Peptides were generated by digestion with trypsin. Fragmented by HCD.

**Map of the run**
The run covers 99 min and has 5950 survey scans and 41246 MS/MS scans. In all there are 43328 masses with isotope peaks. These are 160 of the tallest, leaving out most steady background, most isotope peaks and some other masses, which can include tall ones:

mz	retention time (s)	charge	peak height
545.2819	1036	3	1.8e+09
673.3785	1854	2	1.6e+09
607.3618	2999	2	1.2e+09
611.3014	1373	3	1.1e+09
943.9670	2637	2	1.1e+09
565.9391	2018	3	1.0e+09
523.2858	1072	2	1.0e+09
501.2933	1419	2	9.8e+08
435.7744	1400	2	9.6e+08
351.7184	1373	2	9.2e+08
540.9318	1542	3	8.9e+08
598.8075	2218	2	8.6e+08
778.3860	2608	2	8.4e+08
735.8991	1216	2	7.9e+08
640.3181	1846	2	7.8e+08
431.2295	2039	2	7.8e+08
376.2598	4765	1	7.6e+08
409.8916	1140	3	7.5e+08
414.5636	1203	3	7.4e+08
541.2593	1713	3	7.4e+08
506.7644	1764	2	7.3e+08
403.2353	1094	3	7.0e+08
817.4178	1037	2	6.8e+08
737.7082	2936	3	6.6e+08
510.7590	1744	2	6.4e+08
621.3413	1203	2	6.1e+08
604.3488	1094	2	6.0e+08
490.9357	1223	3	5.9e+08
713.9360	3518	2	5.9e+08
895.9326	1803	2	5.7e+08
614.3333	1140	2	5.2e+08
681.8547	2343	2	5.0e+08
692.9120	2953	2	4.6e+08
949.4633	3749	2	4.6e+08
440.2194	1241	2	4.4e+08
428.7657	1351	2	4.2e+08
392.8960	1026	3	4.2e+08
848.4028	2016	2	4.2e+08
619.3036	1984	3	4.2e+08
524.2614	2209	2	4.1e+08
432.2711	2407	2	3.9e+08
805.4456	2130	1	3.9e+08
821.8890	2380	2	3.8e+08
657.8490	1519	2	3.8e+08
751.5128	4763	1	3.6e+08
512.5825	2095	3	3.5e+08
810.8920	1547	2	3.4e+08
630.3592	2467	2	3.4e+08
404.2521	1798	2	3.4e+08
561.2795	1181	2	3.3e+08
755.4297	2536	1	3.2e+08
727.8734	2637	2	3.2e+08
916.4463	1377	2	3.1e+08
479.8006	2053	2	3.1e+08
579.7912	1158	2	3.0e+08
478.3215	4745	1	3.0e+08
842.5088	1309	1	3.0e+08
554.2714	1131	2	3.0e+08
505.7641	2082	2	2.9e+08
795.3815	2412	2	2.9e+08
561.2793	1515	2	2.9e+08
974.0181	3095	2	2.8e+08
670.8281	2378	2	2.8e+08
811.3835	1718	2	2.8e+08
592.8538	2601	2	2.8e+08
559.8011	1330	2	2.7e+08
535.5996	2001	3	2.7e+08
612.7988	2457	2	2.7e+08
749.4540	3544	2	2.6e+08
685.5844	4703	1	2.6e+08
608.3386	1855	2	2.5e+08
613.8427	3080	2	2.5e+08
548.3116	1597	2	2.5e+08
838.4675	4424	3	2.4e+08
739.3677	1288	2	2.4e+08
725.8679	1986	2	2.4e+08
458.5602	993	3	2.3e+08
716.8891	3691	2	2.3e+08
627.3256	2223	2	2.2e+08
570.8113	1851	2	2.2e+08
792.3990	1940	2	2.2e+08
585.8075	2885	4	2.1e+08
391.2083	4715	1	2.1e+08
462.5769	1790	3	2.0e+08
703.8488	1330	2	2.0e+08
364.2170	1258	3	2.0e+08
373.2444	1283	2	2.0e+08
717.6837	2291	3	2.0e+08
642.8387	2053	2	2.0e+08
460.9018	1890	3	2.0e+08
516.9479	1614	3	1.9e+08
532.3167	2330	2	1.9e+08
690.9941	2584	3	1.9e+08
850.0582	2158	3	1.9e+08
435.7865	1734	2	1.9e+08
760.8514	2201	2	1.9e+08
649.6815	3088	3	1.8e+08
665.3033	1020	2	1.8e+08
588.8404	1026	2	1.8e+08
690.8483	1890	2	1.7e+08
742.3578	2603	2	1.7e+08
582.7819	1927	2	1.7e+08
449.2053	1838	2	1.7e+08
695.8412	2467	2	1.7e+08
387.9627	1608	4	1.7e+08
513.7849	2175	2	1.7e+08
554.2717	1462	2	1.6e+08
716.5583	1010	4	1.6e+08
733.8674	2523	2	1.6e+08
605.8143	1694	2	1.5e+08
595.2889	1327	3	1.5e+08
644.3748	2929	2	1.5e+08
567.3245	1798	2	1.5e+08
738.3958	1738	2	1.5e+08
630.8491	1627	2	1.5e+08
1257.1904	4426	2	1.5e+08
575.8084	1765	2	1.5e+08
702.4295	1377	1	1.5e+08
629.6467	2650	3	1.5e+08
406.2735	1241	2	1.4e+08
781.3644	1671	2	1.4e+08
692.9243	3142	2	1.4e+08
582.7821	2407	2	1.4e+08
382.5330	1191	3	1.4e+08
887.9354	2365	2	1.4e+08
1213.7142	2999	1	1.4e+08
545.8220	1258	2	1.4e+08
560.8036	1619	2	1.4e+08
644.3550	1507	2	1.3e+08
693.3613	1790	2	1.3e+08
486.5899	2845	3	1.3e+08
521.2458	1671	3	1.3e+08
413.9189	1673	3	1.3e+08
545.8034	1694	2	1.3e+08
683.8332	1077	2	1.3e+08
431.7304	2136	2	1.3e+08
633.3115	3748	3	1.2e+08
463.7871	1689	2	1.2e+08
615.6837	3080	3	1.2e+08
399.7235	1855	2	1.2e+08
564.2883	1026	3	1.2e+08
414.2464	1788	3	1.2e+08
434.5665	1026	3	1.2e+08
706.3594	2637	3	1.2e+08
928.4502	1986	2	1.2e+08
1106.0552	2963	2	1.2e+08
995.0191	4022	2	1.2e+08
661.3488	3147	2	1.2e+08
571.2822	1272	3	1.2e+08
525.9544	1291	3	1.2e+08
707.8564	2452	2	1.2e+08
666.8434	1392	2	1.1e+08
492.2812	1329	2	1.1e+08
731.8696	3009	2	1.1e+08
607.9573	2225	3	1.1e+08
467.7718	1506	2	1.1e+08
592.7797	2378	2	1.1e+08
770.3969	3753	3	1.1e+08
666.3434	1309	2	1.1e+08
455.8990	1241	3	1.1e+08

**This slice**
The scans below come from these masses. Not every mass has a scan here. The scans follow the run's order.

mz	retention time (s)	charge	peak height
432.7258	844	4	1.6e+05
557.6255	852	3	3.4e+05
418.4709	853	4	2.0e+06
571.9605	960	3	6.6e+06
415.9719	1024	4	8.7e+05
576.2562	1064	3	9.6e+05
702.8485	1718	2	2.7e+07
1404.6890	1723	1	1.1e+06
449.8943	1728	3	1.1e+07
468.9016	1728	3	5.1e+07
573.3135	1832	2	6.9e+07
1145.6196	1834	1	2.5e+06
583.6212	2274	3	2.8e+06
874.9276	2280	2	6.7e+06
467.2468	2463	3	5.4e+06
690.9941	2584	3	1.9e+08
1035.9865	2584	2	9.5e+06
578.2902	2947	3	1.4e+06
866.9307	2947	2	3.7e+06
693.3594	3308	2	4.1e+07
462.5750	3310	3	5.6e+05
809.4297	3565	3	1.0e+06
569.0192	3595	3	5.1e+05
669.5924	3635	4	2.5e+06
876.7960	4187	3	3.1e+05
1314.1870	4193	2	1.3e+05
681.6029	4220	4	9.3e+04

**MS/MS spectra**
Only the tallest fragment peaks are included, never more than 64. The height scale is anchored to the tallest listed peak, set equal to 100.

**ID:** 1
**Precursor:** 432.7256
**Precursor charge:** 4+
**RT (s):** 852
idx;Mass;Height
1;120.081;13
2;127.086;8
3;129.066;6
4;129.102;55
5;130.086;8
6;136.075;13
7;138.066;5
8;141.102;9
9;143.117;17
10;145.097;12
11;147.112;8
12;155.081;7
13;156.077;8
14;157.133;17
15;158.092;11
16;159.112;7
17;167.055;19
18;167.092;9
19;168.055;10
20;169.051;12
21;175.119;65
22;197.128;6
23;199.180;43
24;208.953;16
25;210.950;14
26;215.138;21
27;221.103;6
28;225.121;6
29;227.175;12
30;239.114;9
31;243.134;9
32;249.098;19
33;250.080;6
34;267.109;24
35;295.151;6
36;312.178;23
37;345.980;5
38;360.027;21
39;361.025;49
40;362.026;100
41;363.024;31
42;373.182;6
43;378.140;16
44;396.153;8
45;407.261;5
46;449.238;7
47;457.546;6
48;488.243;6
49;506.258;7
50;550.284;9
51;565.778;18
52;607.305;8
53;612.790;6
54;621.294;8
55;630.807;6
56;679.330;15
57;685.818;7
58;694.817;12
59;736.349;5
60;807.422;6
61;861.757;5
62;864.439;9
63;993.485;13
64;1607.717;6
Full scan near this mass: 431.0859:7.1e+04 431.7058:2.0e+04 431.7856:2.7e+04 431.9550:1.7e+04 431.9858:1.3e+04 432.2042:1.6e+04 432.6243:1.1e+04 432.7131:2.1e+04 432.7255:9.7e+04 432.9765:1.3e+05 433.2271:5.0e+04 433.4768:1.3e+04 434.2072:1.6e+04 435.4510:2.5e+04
Best candidate: ILLEEHEK[Carbamidomethyl]ETHHR
Certainty: 0.40
Other contenders: ILLEEHE[Carbamidomethyl]KETHHR (prob. 0.15); ILLEEHEKETH[Carbamidomethyl]HR (prob. 0.10); ILLEEHEKE[Carbamidomethyl]THHR (prob. 0.05)
Ion assignments, assuming the first: y1-NH3 = 158.092 | y1 = 175.119 | a2 = 199.180 | y3²⁺ = 225.121 | b2 = 227.175 | y2-NH3 = 295.151 | y2 = 312.178 | int EEH-H2O = 378.140 | int EEH = 396.153 | y3 = 449.238 | y7-H2O²⁺ = 488.243 | y4 = 550.284 | y8²⁺ = 565.778 | y9-H2O²⁺ = 621.294 | y5 = 679.330 | y10-H2O²⁺ = 685.818 | y10²⁺ = 694.817 | b7 = 864.439 | y7 = 993.485

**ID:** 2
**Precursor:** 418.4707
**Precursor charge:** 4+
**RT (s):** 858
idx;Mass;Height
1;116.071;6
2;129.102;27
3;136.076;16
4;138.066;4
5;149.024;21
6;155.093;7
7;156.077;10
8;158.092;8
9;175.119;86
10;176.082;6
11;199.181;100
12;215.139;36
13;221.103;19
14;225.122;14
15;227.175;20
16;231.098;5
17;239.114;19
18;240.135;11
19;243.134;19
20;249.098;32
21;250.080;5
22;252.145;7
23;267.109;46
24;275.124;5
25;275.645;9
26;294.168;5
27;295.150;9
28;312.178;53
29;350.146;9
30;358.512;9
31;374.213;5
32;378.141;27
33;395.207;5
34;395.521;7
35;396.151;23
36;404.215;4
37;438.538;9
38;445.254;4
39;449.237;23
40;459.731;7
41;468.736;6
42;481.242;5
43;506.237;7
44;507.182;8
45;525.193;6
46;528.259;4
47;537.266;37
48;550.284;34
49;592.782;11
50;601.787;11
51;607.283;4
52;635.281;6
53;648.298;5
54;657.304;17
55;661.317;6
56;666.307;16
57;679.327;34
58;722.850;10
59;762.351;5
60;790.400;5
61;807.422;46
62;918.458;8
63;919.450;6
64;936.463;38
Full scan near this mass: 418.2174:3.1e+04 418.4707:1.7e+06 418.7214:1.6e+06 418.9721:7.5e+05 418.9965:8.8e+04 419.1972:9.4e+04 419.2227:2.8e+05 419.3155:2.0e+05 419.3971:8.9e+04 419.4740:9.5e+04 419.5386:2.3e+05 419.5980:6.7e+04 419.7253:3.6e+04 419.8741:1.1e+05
Best candidate: ILLEEHEKETHHR
Certainty: 0.99
Ion assignments: y1-NH3 = 158.092 | y1 = 175.119 | a2 = 199.181 | int LE-CO = 215.139 | int TH-H2O = 221.103 | y3²⁺ = 225.122 | b2 = 227.175 | int ET = 231.098 | int TH = 239.114 | int LE = 243.134 | int EH-H2O = 249.098 | int EH = 267.109 | int HH = 275.124 | y4²⁺ = 275.645 | y2-H2O = 294.168 | y2-NH3 = 295.150 | y2 = 312.178 | y8³⁺ = 358.512 | int EEH-H2O = 378.141 | y6-H2O²⁺ = 395.207 | int EEH = 396.151 | y6²⁺ = 404.215 | y3 = 449.237 | y7-H2O²⁺ = 459.731 | y7²⁺ = 468.736 | int EEHE = 525.193 | y8-H2O²⁺ = 528.259 | y8²⁺ = 537.266 | y4 = 550.284 | y9-H2O²⁺ = 592.782 | y9²⁺ = 601.787 | y10-H2O²⁺ = 657.304 | y5-H2O = 661.317 | y10²⁺ = 666.307 | y5 = 679.327 | y11²⁺ = 722.850 | y6-NH3 = 790.400 | y6 = 807.422 | y7-H2O = 918.458 | y7 = 936.463

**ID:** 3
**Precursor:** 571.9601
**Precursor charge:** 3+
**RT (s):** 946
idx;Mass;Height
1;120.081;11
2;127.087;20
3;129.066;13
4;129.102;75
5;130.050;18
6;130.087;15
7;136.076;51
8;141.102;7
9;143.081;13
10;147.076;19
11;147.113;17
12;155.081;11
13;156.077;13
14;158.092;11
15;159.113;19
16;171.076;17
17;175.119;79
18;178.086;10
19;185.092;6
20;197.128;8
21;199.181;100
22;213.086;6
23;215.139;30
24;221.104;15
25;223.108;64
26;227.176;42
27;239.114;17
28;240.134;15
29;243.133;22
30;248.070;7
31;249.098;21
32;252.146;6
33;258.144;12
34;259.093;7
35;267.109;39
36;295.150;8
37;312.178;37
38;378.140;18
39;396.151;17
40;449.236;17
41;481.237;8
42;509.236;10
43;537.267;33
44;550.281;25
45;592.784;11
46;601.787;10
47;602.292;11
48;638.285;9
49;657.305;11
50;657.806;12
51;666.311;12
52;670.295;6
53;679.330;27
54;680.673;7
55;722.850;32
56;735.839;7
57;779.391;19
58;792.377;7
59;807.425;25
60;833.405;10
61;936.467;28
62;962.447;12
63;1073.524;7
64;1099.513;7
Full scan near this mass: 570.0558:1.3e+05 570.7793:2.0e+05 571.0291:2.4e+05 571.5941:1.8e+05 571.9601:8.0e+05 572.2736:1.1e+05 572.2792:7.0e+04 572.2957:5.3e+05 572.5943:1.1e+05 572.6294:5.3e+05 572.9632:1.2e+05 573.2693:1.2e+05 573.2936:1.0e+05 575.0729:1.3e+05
Best candidate: no reliable match

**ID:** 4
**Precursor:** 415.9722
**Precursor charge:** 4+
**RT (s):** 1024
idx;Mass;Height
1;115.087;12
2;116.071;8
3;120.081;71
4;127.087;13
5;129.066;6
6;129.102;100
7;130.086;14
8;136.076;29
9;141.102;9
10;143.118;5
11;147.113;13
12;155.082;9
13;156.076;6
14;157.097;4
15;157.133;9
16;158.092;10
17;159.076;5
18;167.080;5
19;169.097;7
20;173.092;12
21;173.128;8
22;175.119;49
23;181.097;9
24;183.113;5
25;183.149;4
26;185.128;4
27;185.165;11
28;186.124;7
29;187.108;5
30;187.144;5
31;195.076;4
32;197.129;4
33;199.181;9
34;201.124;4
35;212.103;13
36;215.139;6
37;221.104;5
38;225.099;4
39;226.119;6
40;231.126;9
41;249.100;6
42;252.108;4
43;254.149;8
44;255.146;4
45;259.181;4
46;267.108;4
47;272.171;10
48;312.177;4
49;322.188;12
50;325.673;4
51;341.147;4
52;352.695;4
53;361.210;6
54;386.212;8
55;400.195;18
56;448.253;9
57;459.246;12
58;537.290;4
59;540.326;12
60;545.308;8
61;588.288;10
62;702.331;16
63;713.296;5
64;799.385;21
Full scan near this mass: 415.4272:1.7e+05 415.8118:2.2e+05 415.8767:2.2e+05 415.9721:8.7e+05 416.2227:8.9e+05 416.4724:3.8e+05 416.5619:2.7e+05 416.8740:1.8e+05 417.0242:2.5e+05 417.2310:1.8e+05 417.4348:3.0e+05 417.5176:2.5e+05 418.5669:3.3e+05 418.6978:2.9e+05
Best candidate: VK[Carbamidomethyl]HNNVIPNEHFR
Certainty: 0.35
Other contenders: [Carbamidomethyl]-VKHNNVIPNEHFR (prob. 0.30); VKH[Carbamidomethyl]NNVIPNEHFR (prob. 0.25)
Ion assignments, assuming the first: F immonium = 120.081 | y1-NH3 = 158.092 | y1 = 175.119 | y2 = 322.188 | b5²⁺ = 325.673 | int PNE = 341.147 | y6²⁺ = 400.195 | y3 = 459.246 | y4 = 588.288 | y5 = 702.331 | y6 = 799.385

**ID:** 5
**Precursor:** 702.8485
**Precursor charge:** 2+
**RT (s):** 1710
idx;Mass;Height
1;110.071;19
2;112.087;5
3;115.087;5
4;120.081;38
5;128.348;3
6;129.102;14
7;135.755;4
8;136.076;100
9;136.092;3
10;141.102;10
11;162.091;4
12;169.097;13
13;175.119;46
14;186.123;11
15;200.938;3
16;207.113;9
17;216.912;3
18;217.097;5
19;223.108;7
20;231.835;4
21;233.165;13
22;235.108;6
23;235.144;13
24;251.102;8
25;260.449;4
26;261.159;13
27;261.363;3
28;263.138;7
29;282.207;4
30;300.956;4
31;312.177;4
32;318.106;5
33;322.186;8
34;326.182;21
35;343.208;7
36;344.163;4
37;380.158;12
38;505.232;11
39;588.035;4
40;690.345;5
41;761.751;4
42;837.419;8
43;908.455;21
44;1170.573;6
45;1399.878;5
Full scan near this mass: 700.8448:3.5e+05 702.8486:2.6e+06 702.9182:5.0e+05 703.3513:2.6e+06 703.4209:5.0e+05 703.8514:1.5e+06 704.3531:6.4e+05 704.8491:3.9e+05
Best candidate: FSYVAFK[Carbamidomethyl]TNDR
Certainty: 0.75
Ion assignments: R-NH3 immonium = 112.087 | F immonium = 120.081 | Y immonium = 136.076 | y1 = 175.119 | a2 = 207.113 | b2-H2O = 217.097 | int SY-CO = 223.108 | b2 = 235.108 | int YV-CO = 235.144 | int SY = 251.102 | int YV = 263.138 | b3-H2O = 380.158 | y4 = 505.232 | y5 = 690.345 | y6 = 837.419 | y7 = 908.455 | y9 = 1170.573

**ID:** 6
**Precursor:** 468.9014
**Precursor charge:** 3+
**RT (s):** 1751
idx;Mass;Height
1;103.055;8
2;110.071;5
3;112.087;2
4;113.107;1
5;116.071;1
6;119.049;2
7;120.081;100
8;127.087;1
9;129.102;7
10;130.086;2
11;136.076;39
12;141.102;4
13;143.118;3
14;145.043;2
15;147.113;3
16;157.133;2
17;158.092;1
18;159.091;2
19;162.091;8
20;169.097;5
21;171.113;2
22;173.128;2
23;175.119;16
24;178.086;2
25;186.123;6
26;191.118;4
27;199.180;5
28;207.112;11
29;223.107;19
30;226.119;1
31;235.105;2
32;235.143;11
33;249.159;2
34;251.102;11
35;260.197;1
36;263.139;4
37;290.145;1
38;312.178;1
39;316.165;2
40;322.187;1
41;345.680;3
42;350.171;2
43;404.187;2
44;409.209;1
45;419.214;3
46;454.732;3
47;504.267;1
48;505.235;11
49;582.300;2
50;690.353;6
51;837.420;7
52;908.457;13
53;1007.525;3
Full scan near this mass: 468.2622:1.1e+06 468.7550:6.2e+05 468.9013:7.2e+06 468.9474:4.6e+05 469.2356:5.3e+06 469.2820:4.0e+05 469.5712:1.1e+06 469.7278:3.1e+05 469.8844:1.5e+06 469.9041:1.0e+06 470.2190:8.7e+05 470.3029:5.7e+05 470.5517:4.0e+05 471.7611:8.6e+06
Best candidate: FSYVAFK[Carbamidomethyl]TNDR
Certainty: 0.90
Ion assignments: R-NH3 immonium = 112.087 | F immonium = 120.081 | Y immonium = 136.076 | int VA-CO = 143.118 | y1-NH3 = 158.092 | int VA = 171.113 | y1 = 175.119 | a2 = 207.112 | int SY-CO = 223.107 | b2 = 235.105 | int YV-CO = 235.143 | int SY = 251.102 | int YV = 263.139 | y2 = 290.145 | y5²⁺ = 345.680 | int SYV = 350.171 | y3 = 404.187 | y6²⁺ = 419.214 | y7²⁺ = 454.732 | y8²⁺ = 504.267 | y4 = 505.235 | y5 = 690.353 | y6 = 837.420 | y7 = 908.457 | y8 = 1007.525

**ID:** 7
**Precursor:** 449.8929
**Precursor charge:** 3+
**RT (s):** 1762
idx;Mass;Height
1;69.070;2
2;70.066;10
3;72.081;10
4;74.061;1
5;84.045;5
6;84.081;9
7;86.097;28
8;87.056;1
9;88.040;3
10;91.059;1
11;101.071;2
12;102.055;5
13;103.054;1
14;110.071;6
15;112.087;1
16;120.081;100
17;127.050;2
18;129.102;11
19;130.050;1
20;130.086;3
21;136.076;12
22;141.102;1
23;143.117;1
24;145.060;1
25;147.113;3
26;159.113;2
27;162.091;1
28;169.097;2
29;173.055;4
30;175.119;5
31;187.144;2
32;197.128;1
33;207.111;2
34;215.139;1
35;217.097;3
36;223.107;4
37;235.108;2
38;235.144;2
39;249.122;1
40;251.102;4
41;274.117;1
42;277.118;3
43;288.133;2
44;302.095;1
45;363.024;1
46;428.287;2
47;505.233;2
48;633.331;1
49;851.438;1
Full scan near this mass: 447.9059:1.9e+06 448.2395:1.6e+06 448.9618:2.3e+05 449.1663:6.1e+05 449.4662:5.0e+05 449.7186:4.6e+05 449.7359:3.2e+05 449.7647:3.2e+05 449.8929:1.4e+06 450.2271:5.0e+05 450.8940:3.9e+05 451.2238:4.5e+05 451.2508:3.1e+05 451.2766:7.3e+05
Against scan 6, this peptide measures about 57.03 Da lighter. The peaks in common include scan 6's b2, y1 and y4. Moved by the same mass: that scan's y5 to 633.331, y7 to 851.438.
Best candidate: FSYVAFKTNDR
Certainty: 0.95
Ion assignments: V immonium = 72.081 | T immonium = 74.061 | K-NH3 immonium = 84.081 | N immonium = 87.056 | D immonium = 88.040 | R-NH3 immonium = 112.087 | F immonium = 120.081 | Y immonium = 136.076 | y1 = 175.119 | a2 = 207.111 | b2-H2O = 217.097 | int SY-CO = 223.107 | b2 = 235.108 | int SY = 251.102 | y4 = 505.233 | y5 = 633.331 | y7 = 851.438

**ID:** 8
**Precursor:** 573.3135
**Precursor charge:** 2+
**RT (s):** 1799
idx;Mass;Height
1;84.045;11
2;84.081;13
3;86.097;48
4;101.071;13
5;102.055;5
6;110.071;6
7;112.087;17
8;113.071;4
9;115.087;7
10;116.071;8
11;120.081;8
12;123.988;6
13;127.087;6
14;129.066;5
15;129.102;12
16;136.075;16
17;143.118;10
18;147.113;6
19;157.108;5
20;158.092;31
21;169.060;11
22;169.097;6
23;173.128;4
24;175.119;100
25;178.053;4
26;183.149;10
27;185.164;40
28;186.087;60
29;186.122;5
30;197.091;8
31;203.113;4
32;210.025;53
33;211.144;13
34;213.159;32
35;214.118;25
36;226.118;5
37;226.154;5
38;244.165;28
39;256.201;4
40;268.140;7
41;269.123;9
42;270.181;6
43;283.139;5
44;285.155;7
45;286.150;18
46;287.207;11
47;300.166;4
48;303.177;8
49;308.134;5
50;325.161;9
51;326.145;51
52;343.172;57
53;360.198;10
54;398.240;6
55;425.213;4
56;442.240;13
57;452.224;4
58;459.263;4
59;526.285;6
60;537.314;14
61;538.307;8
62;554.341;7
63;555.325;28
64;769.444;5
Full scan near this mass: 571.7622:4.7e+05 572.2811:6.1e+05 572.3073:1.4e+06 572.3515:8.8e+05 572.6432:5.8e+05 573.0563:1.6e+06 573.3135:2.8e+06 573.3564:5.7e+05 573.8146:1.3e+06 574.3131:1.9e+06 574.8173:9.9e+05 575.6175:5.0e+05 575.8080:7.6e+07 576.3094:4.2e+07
Best candidate: VNYPIISDPK
Certainty: 0.90
Ion assignments: K-NH3 immonium = 84.081 | L/I immonium = 86.097 | y1-H2O = 129.102 | Y immonium = 136.075 | y1 = 147.113 | a2 = 186.122 | b2-NH3 = 197.091 | b2 = 214.118 | y2-H2O = 226.154 | y2 = 244.165 | y7 = 769.444

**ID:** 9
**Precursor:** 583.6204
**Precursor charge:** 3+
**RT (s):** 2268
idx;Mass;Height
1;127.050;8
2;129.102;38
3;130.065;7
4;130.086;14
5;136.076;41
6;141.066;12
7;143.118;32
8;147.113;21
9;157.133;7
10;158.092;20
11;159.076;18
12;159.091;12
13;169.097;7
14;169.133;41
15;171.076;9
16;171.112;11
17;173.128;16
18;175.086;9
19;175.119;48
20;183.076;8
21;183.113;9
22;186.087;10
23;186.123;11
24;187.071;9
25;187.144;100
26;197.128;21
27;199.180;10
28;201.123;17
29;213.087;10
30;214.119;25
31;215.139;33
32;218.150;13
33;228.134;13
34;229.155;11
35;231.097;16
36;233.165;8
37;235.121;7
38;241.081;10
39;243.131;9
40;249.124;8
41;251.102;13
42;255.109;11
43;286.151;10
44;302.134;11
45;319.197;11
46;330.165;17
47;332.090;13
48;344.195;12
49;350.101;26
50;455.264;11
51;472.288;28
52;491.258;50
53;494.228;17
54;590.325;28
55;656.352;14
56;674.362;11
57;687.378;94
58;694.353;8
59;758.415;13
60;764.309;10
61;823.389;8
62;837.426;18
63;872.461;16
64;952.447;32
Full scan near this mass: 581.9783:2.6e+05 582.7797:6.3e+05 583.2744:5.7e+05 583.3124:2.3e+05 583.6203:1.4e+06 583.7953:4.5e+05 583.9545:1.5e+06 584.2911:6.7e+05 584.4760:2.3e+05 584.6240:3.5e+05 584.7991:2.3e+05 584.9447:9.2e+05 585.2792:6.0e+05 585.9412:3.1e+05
Best candidate: DSM[Oxidation]ITEALNAPVSTQR
Certainty: 0.99
Ion assignments: y1-NH3 = 158.092 | y1 = 175.119 | y2-NH3 = 286.151 | int TEA = 302.134 | b3-H2O = 332.090 | y6²⁺ = 344.195 | b3 = 350.101 | y4 = 491.258 | y5 = 590.325 | y6 = 687.378 | y7 = 758.415 | b7 = 764.309 | y8 = 872.461

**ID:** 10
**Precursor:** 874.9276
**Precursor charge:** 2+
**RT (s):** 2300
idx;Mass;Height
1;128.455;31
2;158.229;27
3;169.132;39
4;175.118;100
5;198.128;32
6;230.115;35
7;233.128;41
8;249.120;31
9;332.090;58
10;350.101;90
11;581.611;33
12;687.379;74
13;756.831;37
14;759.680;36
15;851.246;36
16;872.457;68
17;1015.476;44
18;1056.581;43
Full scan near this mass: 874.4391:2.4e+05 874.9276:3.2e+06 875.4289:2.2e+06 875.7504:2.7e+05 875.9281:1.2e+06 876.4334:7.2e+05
Same neutral mass as scan 9, at another charge. The peaks in common include that scan's b3, y1, y6 and y8.
Best candidate: DSM[Oxidation]ITEALNAPVSTQR
Certainty: 0.90
Ion assignments: y1 = 175.118 | int TQ = 230.115 | b3-H2O = 332.090 | b3 = 350.101 | y6 = 687.379 | y8 = 872.457 | y10 = 1056.581

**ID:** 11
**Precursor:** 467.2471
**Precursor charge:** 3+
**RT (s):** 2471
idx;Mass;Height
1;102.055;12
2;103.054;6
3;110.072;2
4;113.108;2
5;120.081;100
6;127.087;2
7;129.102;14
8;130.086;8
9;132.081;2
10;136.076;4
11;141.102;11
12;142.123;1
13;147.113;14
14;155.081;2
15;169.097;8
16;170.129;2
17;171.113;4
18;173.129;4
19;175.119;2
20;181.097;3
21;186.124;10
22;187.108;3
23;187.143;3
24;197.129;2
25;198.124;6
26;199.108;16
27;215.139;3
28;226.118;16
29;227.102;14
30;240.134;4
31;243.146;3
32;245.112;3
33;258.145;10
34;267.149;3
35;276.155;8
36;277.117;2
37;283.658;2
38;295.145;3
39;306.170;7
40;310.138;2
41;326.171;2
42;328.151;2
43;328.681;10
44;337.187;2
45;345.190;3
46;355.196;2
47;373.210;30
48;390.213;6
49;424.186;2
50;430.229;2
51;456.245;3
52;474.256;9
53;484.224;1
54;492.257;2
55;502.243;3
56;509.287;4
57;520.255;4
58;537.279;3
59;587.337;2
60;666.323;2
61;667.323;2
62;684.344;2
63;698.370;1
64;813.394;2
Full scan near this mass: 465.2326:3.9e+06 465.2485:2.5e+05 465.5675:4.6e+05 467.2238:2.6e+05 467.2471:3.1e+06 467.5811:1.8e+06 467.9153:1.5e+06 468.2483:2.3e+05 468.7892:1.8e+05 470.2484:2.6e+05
Best candidate: [Carbamidomethyl]-FGKFFEITPEK
Certainty: 0.40
Other contenders: FGK[Carbamidomethyl]FFEITPEK (prob. 0.30)
Ion assignments, assuming the first: E immonium = 102.055 | F immonium = 120.081 | y1-H2O = 129.102 | y1-NH3 = 130.086 | y1 = 147.113 | int TP-CO = 171.113 | int TP-H2O = 181.097 | int GK = 186.124 | y3²⁺ = 187.108 | int IT-CO = 187.143 | int IT-H2O = 197.129 | int TP = 199.108 | int IT = 215.139 | int PE = 227.102 | y2-H2O = 258.145 | int FF-CO = 267.149 | y2 = 276.155 | int FE = 277.117 | int FF = 295.145 | int TPE-H2O = 310.138 | int TPE = 328.151 | y3-H2O = 355.196 | y3 = 373.210 | b3 = 390.213 | int FFE = 424.186 | y4-H2O = 456.245 | y4 = 474.256 | a4 = 509.287 | b4-NH3 = 520.255 | b4 = 537.279 | y5 = 587.337 | b5-NH3 = 667.323 | b5 = 684.344 | y6-H2O = 698.370 | b6 = 813.394

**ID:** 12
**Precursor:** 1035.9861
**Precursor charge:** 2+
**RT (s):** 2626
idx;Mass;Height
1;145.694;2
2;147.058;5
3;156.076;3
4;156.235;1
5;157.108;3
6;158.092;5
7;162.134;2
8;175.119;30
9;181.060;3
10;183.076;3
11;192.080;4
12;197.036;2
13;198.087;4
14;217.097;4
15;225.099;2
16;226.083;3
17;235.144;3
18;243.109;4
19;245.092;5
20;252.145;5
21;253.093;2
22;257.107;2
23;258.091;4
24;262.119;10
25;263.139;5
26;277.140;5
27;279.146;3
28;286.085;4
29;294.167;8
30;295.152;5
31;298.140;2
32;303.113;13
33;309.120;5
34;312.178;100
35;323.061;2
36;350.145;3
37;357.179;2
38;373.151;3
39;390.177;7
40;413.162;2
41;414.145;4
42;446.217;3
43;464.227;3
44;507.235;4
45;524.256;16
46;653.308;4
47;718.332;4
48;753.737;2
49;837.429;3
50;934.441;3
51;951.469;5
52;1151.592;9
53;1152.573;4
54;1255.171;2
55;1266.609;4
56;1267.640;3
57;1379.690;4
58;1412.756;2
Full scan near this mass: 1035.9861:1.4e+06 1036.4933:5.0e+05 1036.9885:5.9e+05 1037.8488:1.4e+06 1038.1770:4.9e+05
Best candidate: FNQC[Carbamidomethyl]QLDTINALEPDHR
Certainty: 0.99
Ion assignments: y1-H2O = 157.108 | y1-NH3 = 158.092 | y1 = 175.119 | int DH-CO = 225.099 | int NQ = 243.109 | b2-NH3 = 245.092 | int DH = 253.093 | b2 = 262.119 | y2-H2O = 294.167 | y2-NH3 = 295.152 | y2 = 312.178 | int PDH = 350.145 | int QLD = 357.179 | b3-NH3 = 373.151 | b3 = 390.177 | y4-NH3 = 507.235 | y4 = 524.256 | y5 = 653.308 | y7 = 837.429 | y8-NH3 = 934.441 | y8 = 951.469

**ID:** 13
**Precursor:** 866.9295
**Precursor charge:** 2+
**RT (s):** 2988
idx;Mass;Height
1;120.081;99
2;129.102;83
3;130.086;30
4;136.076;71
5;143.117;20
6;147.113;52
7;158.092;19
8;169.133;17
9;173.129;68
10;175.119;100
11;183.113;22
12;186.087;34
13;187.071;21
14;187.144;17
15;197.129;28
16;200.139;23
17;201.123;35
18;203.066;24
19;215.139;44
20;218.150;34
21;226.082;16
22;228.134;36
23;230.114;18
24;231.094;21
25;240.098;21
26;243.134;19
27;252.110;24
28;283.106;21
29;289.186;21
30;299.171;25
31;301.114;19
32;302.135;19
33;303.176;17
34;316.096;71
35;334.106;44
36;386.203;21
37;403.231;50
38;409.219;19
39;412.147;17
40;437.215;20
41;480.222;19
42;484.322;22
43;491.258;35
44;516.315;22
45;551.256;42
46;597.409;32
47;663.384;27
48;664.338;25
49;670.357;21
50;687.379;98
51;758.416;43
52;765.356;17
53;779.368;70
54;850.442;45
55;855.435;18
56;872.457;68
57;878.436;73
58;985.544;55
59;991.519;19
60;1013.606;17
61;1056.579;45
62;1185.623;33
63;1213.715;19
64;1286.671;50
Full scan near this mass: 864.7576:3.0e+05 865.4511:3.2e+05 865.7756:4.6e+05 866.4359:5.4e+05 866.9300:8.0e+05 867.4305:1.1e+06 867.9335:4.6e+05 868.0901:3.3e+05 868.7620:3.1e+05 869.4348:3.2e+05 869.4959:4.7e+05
Relative to scan 9, this peptide measures about 15.99 Da lighter. Shared peaks include that scan's y1, y4, y6, y7 and y8. Shifted by that mass: scan 9's b3 to 334.106.
Best candidate: DSMITEALNAPVSTQR
Certainty: 0.99
Ion assignments: y1-NH3 = 158.092 | y1 = 175.119 | b2 = 203.066 | int ALN = 299.171 | int TEA = 302.135 | y2 = 303.176 | b3-H2O = 316.096 | b3 = 334.106 | y4 = 491.258 | y6-NH3 = 670.357 | y6 = 687.379 | y7 = 758.416 | y8-NH3 = 855.435 | y8 = 872.457 | y9 = 985.544 | y10 = 1056.579 | y11 = 1185.623 | y12 = 1286.671

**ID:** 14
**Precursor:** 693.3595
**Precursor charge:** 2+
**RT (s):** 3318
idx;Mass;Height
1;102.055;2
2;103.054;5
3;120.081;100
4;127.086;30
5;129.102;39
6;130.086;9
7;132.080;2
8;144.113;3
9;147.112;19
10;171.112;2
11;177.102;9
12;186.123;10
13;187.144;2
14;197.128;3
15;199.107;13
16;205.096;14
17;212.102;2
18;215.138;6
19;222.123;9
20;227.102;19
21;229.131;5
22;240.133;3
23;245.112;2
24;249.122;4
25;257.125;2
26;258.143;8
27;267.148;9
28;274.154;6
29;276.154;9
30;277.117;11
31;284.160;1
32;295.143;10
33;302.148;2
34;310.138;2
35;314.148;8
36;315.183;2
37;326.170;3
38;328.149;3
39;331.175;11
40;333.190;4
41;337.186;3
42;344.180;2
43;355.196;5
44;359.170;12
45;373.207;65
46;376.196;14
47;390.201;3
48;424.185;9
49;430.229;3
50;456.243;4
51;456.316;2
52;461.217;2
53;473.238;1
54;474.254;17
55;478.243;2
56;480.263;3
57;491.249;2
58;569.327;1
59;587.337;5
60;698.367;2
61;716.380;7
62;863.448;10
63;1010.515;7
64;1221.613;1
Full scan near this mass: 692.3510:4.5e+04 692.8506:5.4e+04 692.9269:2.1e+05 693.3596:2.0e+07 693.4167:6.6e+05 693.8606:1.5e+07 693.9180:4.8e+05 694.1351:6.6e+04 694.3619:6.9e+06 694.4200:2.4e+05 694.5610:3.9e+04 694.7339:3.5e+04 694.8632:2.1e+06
Best candidate: FGK[Carbamyl]FFEITPEK
Certainty: 0.90
Ion assignments: E immonium = 102.055 | F immonium = 120.081 | y1-H2O = 129.102 | y1-NH3 = 130.086 | y1 = 147.112 | int TP-CO = 171.112 | a2 = 177.102 | int IT-CO = 187.144 | int IT-H2O = 197.128 | int TP = 199.107 | b2 = 205.096 | int IT = 215.138 | int PE = 227.102 | int GK[Carbamyl] = 229.131 | int FE-CO = 249.122 | y2-H2O = 258.143 | int FF-CO = 267.148 | y2 = 276.154 | int FE = 277.117 | int FF = 295.143 | int TPE-H2O = 310.138 | int EIT-H2O = 326.170 | int TPE = 328.149 | int EIT = 344.180 | y3-H2O = 355.196 | b3-NH3 = 359.170 | y3 = 373.207 | b3 = 376.196 | int FEI = 390.201 | int FFE = 424.185 | y4-H2O = 456.243 | y4 = 474.254 | int FEIT = 491.249 | y5-H2O = 569.327 | y5 = 587.337 | y6-H2O = 698.367 | y6 = 716.380 | y7 = 863.448 | y8 = 1010.515

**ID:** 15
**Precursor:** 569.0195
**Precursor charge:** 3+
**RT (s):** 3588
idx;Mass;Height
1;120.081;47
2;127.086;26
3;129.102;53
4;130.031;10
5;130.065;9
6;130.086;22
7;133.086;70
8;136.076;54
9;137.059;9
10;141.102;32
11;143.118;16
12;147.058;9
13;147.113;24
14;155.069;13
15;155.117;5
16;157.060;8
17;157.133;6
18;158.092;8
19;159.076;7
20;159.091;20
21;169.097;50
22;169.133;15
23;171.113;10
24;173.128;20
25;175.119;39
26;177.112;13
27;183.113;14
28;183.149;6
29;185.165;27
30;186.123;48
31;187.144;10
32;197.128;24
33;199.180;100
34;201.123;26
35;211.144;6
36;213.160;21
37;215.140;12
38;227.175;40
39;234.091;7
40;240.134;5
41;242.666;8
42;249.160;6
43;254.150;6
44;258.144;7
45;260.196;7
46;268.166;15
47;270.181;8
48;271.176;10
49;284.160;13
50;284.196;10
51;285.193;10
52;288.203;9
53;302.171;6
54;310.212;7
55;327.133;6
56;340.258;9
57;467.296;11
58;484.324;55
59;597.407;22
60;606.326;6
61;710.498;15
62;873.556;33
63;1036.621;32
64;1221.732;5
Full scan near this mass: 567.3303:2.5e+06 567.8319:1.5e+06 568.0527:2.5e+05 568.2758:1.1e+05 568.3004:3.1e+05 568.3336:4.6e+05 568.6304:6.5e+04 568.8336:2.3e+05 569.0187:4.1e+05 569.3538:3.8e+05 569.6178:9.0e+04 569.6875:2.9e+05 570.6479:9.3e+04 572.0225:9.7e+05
Best candidate: LITGVK[Carbamidomethyl]YYILPVIR
Certainty: 0.90
Ion assignments: Y immonium = 136.076 | y1-NH3 = 158.092 | y1 = 175.119 | a2 = 199.180 | b2 = 227.175 | int TGV-H2O = 240.134 | y4²⁺ = 242.666 | int TGV = 258.144 | y2-NH3 = 271.176 | y2 = 288.203 | b3-H2O = 310.212 | y4-NH3 = 467.296 | y4 = 484.324 | y5 = 597.407 | y6 = 710.498 | y7 = 873.556 | y8 = 1036.621 | b10 = 1221.732

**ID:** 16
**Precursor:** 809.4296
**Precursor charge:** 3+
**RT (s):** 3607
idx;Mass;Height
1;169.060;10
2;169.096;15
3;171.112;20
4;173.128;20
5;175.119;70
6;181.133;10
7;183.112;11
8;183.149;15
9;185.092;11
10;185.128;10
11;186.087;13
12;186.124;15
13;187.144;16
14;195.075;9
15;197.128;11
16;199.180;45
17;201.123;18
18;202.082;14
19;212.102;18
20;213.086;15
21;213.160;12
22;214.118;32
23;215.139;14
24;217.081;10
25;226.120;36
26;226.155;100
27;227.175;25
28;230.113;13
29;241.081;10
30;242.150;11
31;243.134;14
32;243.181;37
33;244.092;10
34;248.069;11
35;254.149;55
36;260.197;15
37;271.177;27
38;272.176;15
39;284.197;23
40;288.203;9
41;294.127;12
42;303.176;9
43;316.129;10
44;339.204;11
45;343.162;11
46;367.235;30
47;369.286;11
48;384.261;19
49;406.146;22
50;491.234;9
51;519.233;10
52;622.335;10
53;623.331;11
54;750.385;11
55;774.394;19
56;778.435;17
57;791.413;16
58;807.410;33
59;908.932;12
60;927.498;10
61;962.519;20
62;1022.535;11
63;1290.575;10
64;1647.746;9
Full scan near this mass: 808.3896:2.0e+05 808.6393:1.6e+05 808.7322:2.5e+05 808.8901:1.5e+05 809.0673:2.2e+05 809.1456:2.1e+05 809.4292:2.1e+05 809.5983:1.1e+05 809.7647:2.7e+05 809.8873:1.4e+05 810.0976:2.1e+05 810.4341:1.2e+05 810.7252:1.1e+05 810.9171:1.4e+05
Best candidate: none found

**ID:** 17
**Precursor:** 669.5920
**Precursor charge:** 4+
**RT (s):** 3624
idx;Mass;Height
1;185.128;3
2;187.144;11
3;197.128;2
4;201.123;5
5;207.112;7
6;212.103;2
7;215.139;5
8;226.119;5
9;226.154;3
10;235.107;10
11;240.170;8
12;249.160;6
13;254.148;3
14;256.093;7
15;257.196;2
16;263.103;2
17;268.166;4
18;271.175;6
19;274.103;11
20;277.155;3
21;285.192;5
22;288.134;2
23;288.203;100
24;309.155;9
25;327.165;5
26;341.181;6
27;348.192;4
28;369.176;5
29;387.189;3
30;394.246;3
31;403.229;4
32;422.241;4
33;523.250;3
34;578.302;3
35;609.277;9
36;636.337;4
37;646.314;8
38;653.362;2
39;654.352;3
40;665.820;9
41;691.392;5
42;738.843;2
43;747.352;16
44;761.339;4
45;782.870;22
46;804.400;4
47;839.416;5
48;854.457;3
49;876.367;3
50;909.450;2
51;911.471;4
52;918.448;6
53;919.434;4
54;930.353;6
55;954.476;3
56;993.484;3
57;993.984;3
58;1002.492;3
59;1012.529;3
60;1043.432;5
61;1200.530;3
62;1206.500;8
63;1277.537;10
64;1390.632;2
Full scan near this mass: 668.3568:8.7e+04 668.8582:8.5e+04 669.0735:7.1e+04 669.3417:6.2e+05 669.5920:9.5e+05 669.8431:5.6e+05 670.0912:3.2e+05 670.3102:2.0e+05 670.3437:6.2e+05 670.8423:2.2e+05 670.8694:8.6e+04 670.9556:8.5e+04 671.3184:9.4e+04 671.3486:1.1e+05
Best candidate: none found

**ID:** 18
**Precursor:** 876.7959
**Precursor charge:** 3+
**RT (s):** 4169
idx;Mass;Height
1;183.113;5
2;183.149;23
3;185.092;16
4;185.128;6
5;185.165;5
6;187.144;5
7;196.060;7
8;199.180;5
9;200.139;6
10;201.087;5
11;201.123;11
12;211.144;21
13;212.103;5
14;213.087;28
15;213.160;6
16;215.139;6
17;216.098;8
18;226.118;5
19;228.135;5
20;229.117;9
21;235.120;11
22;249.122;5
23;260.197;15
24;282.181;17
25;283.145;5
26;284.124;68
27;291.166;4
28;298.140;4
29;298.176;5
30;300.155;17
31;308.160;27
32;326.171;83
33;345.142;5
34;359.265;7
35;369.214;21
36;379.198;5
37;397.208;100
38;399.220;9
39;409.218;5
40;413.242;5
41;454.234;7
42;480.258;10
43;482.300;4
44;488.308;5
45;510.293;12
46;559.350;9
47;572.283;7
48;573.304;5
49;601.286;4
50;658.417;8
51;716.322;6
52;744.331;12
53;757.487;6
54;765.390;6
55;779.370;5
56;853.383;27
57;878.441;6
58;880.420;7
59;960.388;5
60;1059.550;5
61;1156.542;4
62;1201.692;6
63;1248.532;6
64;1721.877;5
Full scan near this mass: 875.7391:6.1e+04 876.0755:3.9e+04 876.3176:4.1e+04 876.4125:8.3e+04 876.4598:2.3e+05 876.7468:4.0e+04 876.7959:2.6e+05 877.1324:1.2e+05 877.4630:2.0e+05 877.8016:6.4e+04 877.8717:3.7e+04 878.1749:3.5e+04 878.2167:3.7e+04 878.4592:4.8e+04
Best candidate: DPLAIPADLGFDEDC[Carbamidomethyl]KIVVAEVIK via the M+1 peak
Certainty: 0.90
Ion assignments: int PL-CO = 183.149 | a2 = 185.092 | int LA = 185.128 | int IV-CO = 185.165 | int AE = 201.087 | int DL-CO = 201.123 | int PL = 211.144 | b2 = 213.087 | int IV = 213.160 | int DL = 229.117 | y2 = 260.197 | int PLA = 282.181 | int PAD = 284.124 | a3 = 298.176 | int ADL = 300.155 | b3-H2O = 308.160 | b3 = 326.171 | y3 = 359.265 | a4 = 369.214 | b4-H2O = 379.198 | b4 = 397.208 | int VVAE = 399.220 | int AEVI = 413.242 | a5 = 482.300 | y4 = 488.308 | b5 = 510.293 | y5 = 559.350 | y6 = 658.417 | y7 = 757.487 | y19²⁺ = 1059.550 | y15 = 1721.877

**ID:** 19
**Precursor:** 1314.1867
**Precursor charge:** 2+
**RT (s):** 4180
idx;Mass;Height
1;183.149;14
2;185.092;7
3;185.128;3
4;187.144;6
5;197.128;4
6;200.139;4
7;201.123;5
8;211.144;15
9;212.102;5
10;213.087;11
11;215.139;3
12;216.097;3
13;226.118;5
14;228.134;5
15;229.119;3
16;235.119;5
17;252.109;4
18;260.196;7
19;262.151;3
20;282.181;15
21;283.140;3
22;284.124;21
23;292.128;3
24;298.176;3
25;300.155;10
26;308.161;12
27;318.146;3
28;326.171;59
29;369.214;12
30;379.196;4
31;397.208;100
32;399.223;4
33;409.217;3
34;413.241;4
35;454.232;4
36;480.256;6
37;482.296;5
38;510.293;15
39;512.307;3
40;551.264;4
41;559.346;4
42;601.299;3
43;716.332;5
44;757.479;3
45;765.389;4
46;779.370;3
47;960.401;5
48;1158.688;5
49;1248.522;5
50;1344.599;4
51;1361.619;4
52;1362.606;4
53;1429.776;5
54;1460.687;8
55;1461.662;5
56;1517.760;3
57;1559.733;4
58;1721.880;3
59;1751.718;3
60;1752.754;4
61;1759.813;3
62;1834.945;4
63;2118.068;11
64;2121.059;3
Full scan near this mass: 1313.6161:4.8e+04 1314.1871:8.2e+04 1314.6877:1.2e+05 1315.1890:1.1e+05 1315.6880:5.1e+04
Best candidate: DPLAIPADLGFDEDC[Carbamidomethyl]KIVVAEVIK
Certainty: 0.90
Ion assignments: int PL-CO = 183.149 | a2 = 185.092 | int LA = 185.128 | int DL-CO = 201.123 | int PL = 211.144 | b2 = 213.087 | int DL = 229.119 | y2 = 260.196 | int PLA = 282.181 | int PAD = 284.124 | a3 = 298.176 | int ADL = 300.155 | b3-H2O = 308.161 | b3 = 326.171 | a4 = 369.214 | b4-H2O = 379.196 | b4 = 397.208 | int VVAE = 399.223 | int AEVI = 413.241 | int PADLG = 454.232 | a5 = 482.296 | b5 = 510.293 | y5 = 559.346 | int PADLGF = 601.299 | y7 = 757.479 | y10 = 1158.688 | y15 = 1721.880 | y16 = 1834.945 | y19 = 2118.068

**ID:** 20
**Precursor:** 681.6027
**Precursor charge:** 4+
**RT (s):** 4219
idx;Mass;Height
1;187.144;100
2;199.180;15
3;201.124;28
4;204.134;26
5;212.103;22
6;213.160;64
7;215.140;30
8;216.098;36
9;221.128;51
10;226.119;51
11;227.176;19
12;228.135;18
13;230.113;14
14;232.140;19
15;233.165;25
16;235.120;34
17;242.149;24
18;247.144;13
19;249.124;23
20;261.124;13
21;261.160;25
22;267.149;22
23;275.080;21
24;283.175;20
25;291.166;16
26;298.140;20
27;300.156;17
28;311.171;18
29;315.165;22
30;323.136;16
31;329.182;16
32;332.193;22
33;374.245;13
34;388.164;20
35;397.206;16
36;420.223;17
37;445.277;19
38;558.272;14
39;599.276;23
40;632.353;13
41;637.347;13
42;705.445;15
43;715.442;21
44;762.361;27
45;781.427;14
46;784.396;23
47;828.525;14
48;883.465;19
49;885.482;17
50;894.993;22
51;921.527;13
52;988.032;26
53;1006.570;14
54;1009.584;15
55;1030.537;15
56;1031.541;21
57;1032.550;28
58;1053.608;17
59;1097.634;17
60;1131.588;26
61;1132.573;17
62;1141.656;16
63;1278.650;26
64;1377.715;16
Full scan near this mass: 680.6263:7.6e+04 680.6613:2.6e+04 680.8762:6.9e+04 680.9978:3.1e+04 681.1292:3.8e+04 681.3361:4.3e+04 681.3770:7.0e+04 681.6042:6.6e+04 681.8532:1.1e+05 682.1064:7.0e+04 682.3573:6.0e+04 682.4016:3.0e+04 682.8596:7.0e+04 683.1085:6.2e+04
Best candidate: AVC[Carbamidomethyl]NLFALEGATVVFTFVK[Carbamidomethyl]GHEEK
Certainty: 0.25
Other contenders: AVC[Carbamidomethyl]NLFALEGATVVFTFVKGHEEK[Carbamidomethyl] (prob. 0.05)
Ion assignments, assuming the first: b5 = 558.272 | y5 = 599.276 | y6 = 784.396 | y7 = 883.465 | y8 = 1030.537 | y9 = 1131.588 | y10 = 1278.650 | y11 = 1377.715

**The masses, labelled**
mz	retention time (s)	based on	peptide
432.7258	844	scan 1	ILLEEHEK[Carbamidomethyl]ETHHR (only a guess)
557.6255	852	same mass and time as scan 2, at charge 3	ILLEEHEKETHHR
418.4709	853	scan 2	ILLEEHEKETHHR
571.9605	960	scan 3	not assigned
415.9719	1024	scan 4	VK[Carbamidomethyl]HNNVIPNEHFR (site uncertain)
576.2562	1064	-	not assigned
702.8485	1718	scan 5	FSYVAFK[Carbamidomethyl]TNDR (uncertain)
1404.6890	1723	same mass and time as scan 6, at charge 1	FSYVAFK[Carbamidomethyl]TNDR
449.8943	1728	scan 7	FSYVAFKTNDR
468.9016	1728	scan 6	FSYVAFK[Carbamidomethyl]TNDR
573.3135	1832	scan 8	VNYPIISDPK
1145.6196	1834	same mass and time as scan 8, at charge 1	VNYPIISDPK
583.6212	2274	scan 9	DSM[Oxidation]ITEALNAPVSTQR
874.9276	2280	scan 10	DSM[Oxidation]ITEALNAPVSTQR
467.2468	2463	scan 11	[Carbamidomethyl]-FGKFFEITPEK (only a guess)
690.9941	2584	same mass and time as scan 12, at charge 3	FNQC[Carbamidomethyl]QLDTINALEPDHR
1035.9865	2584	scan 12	FNQC[Carbamidomethyl]QLDTINALEPDHR
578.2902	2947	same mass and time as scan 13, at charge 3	DSMITEALNAPVSTQR
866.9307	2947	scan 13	DSMITEALNAPVSTQR
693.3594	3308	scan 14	FGK[Carbamyl]FFEITPEK
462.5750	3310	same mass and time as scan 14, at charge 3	FGK[Carbamyl]FFEITPEK
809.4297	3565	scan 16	not assigned
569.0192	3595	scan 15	LITGVK[Carbamidomethyl]YYILPVIR
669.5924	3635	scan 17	not assigned
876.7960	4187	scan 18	DPLAIPADLGFDEDC[Carbamidomethyl]KIVVAEVIK via the M+1 peak
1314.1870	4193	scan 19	DPLAIPADLGFDEDC[Carbamidomethyl]KIVVAEVIK
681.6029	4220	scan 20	AVC[Carbamidomethyl]NLFALEGATVVFTFVK[Carbamidomethyl]GHEEK (only a guess)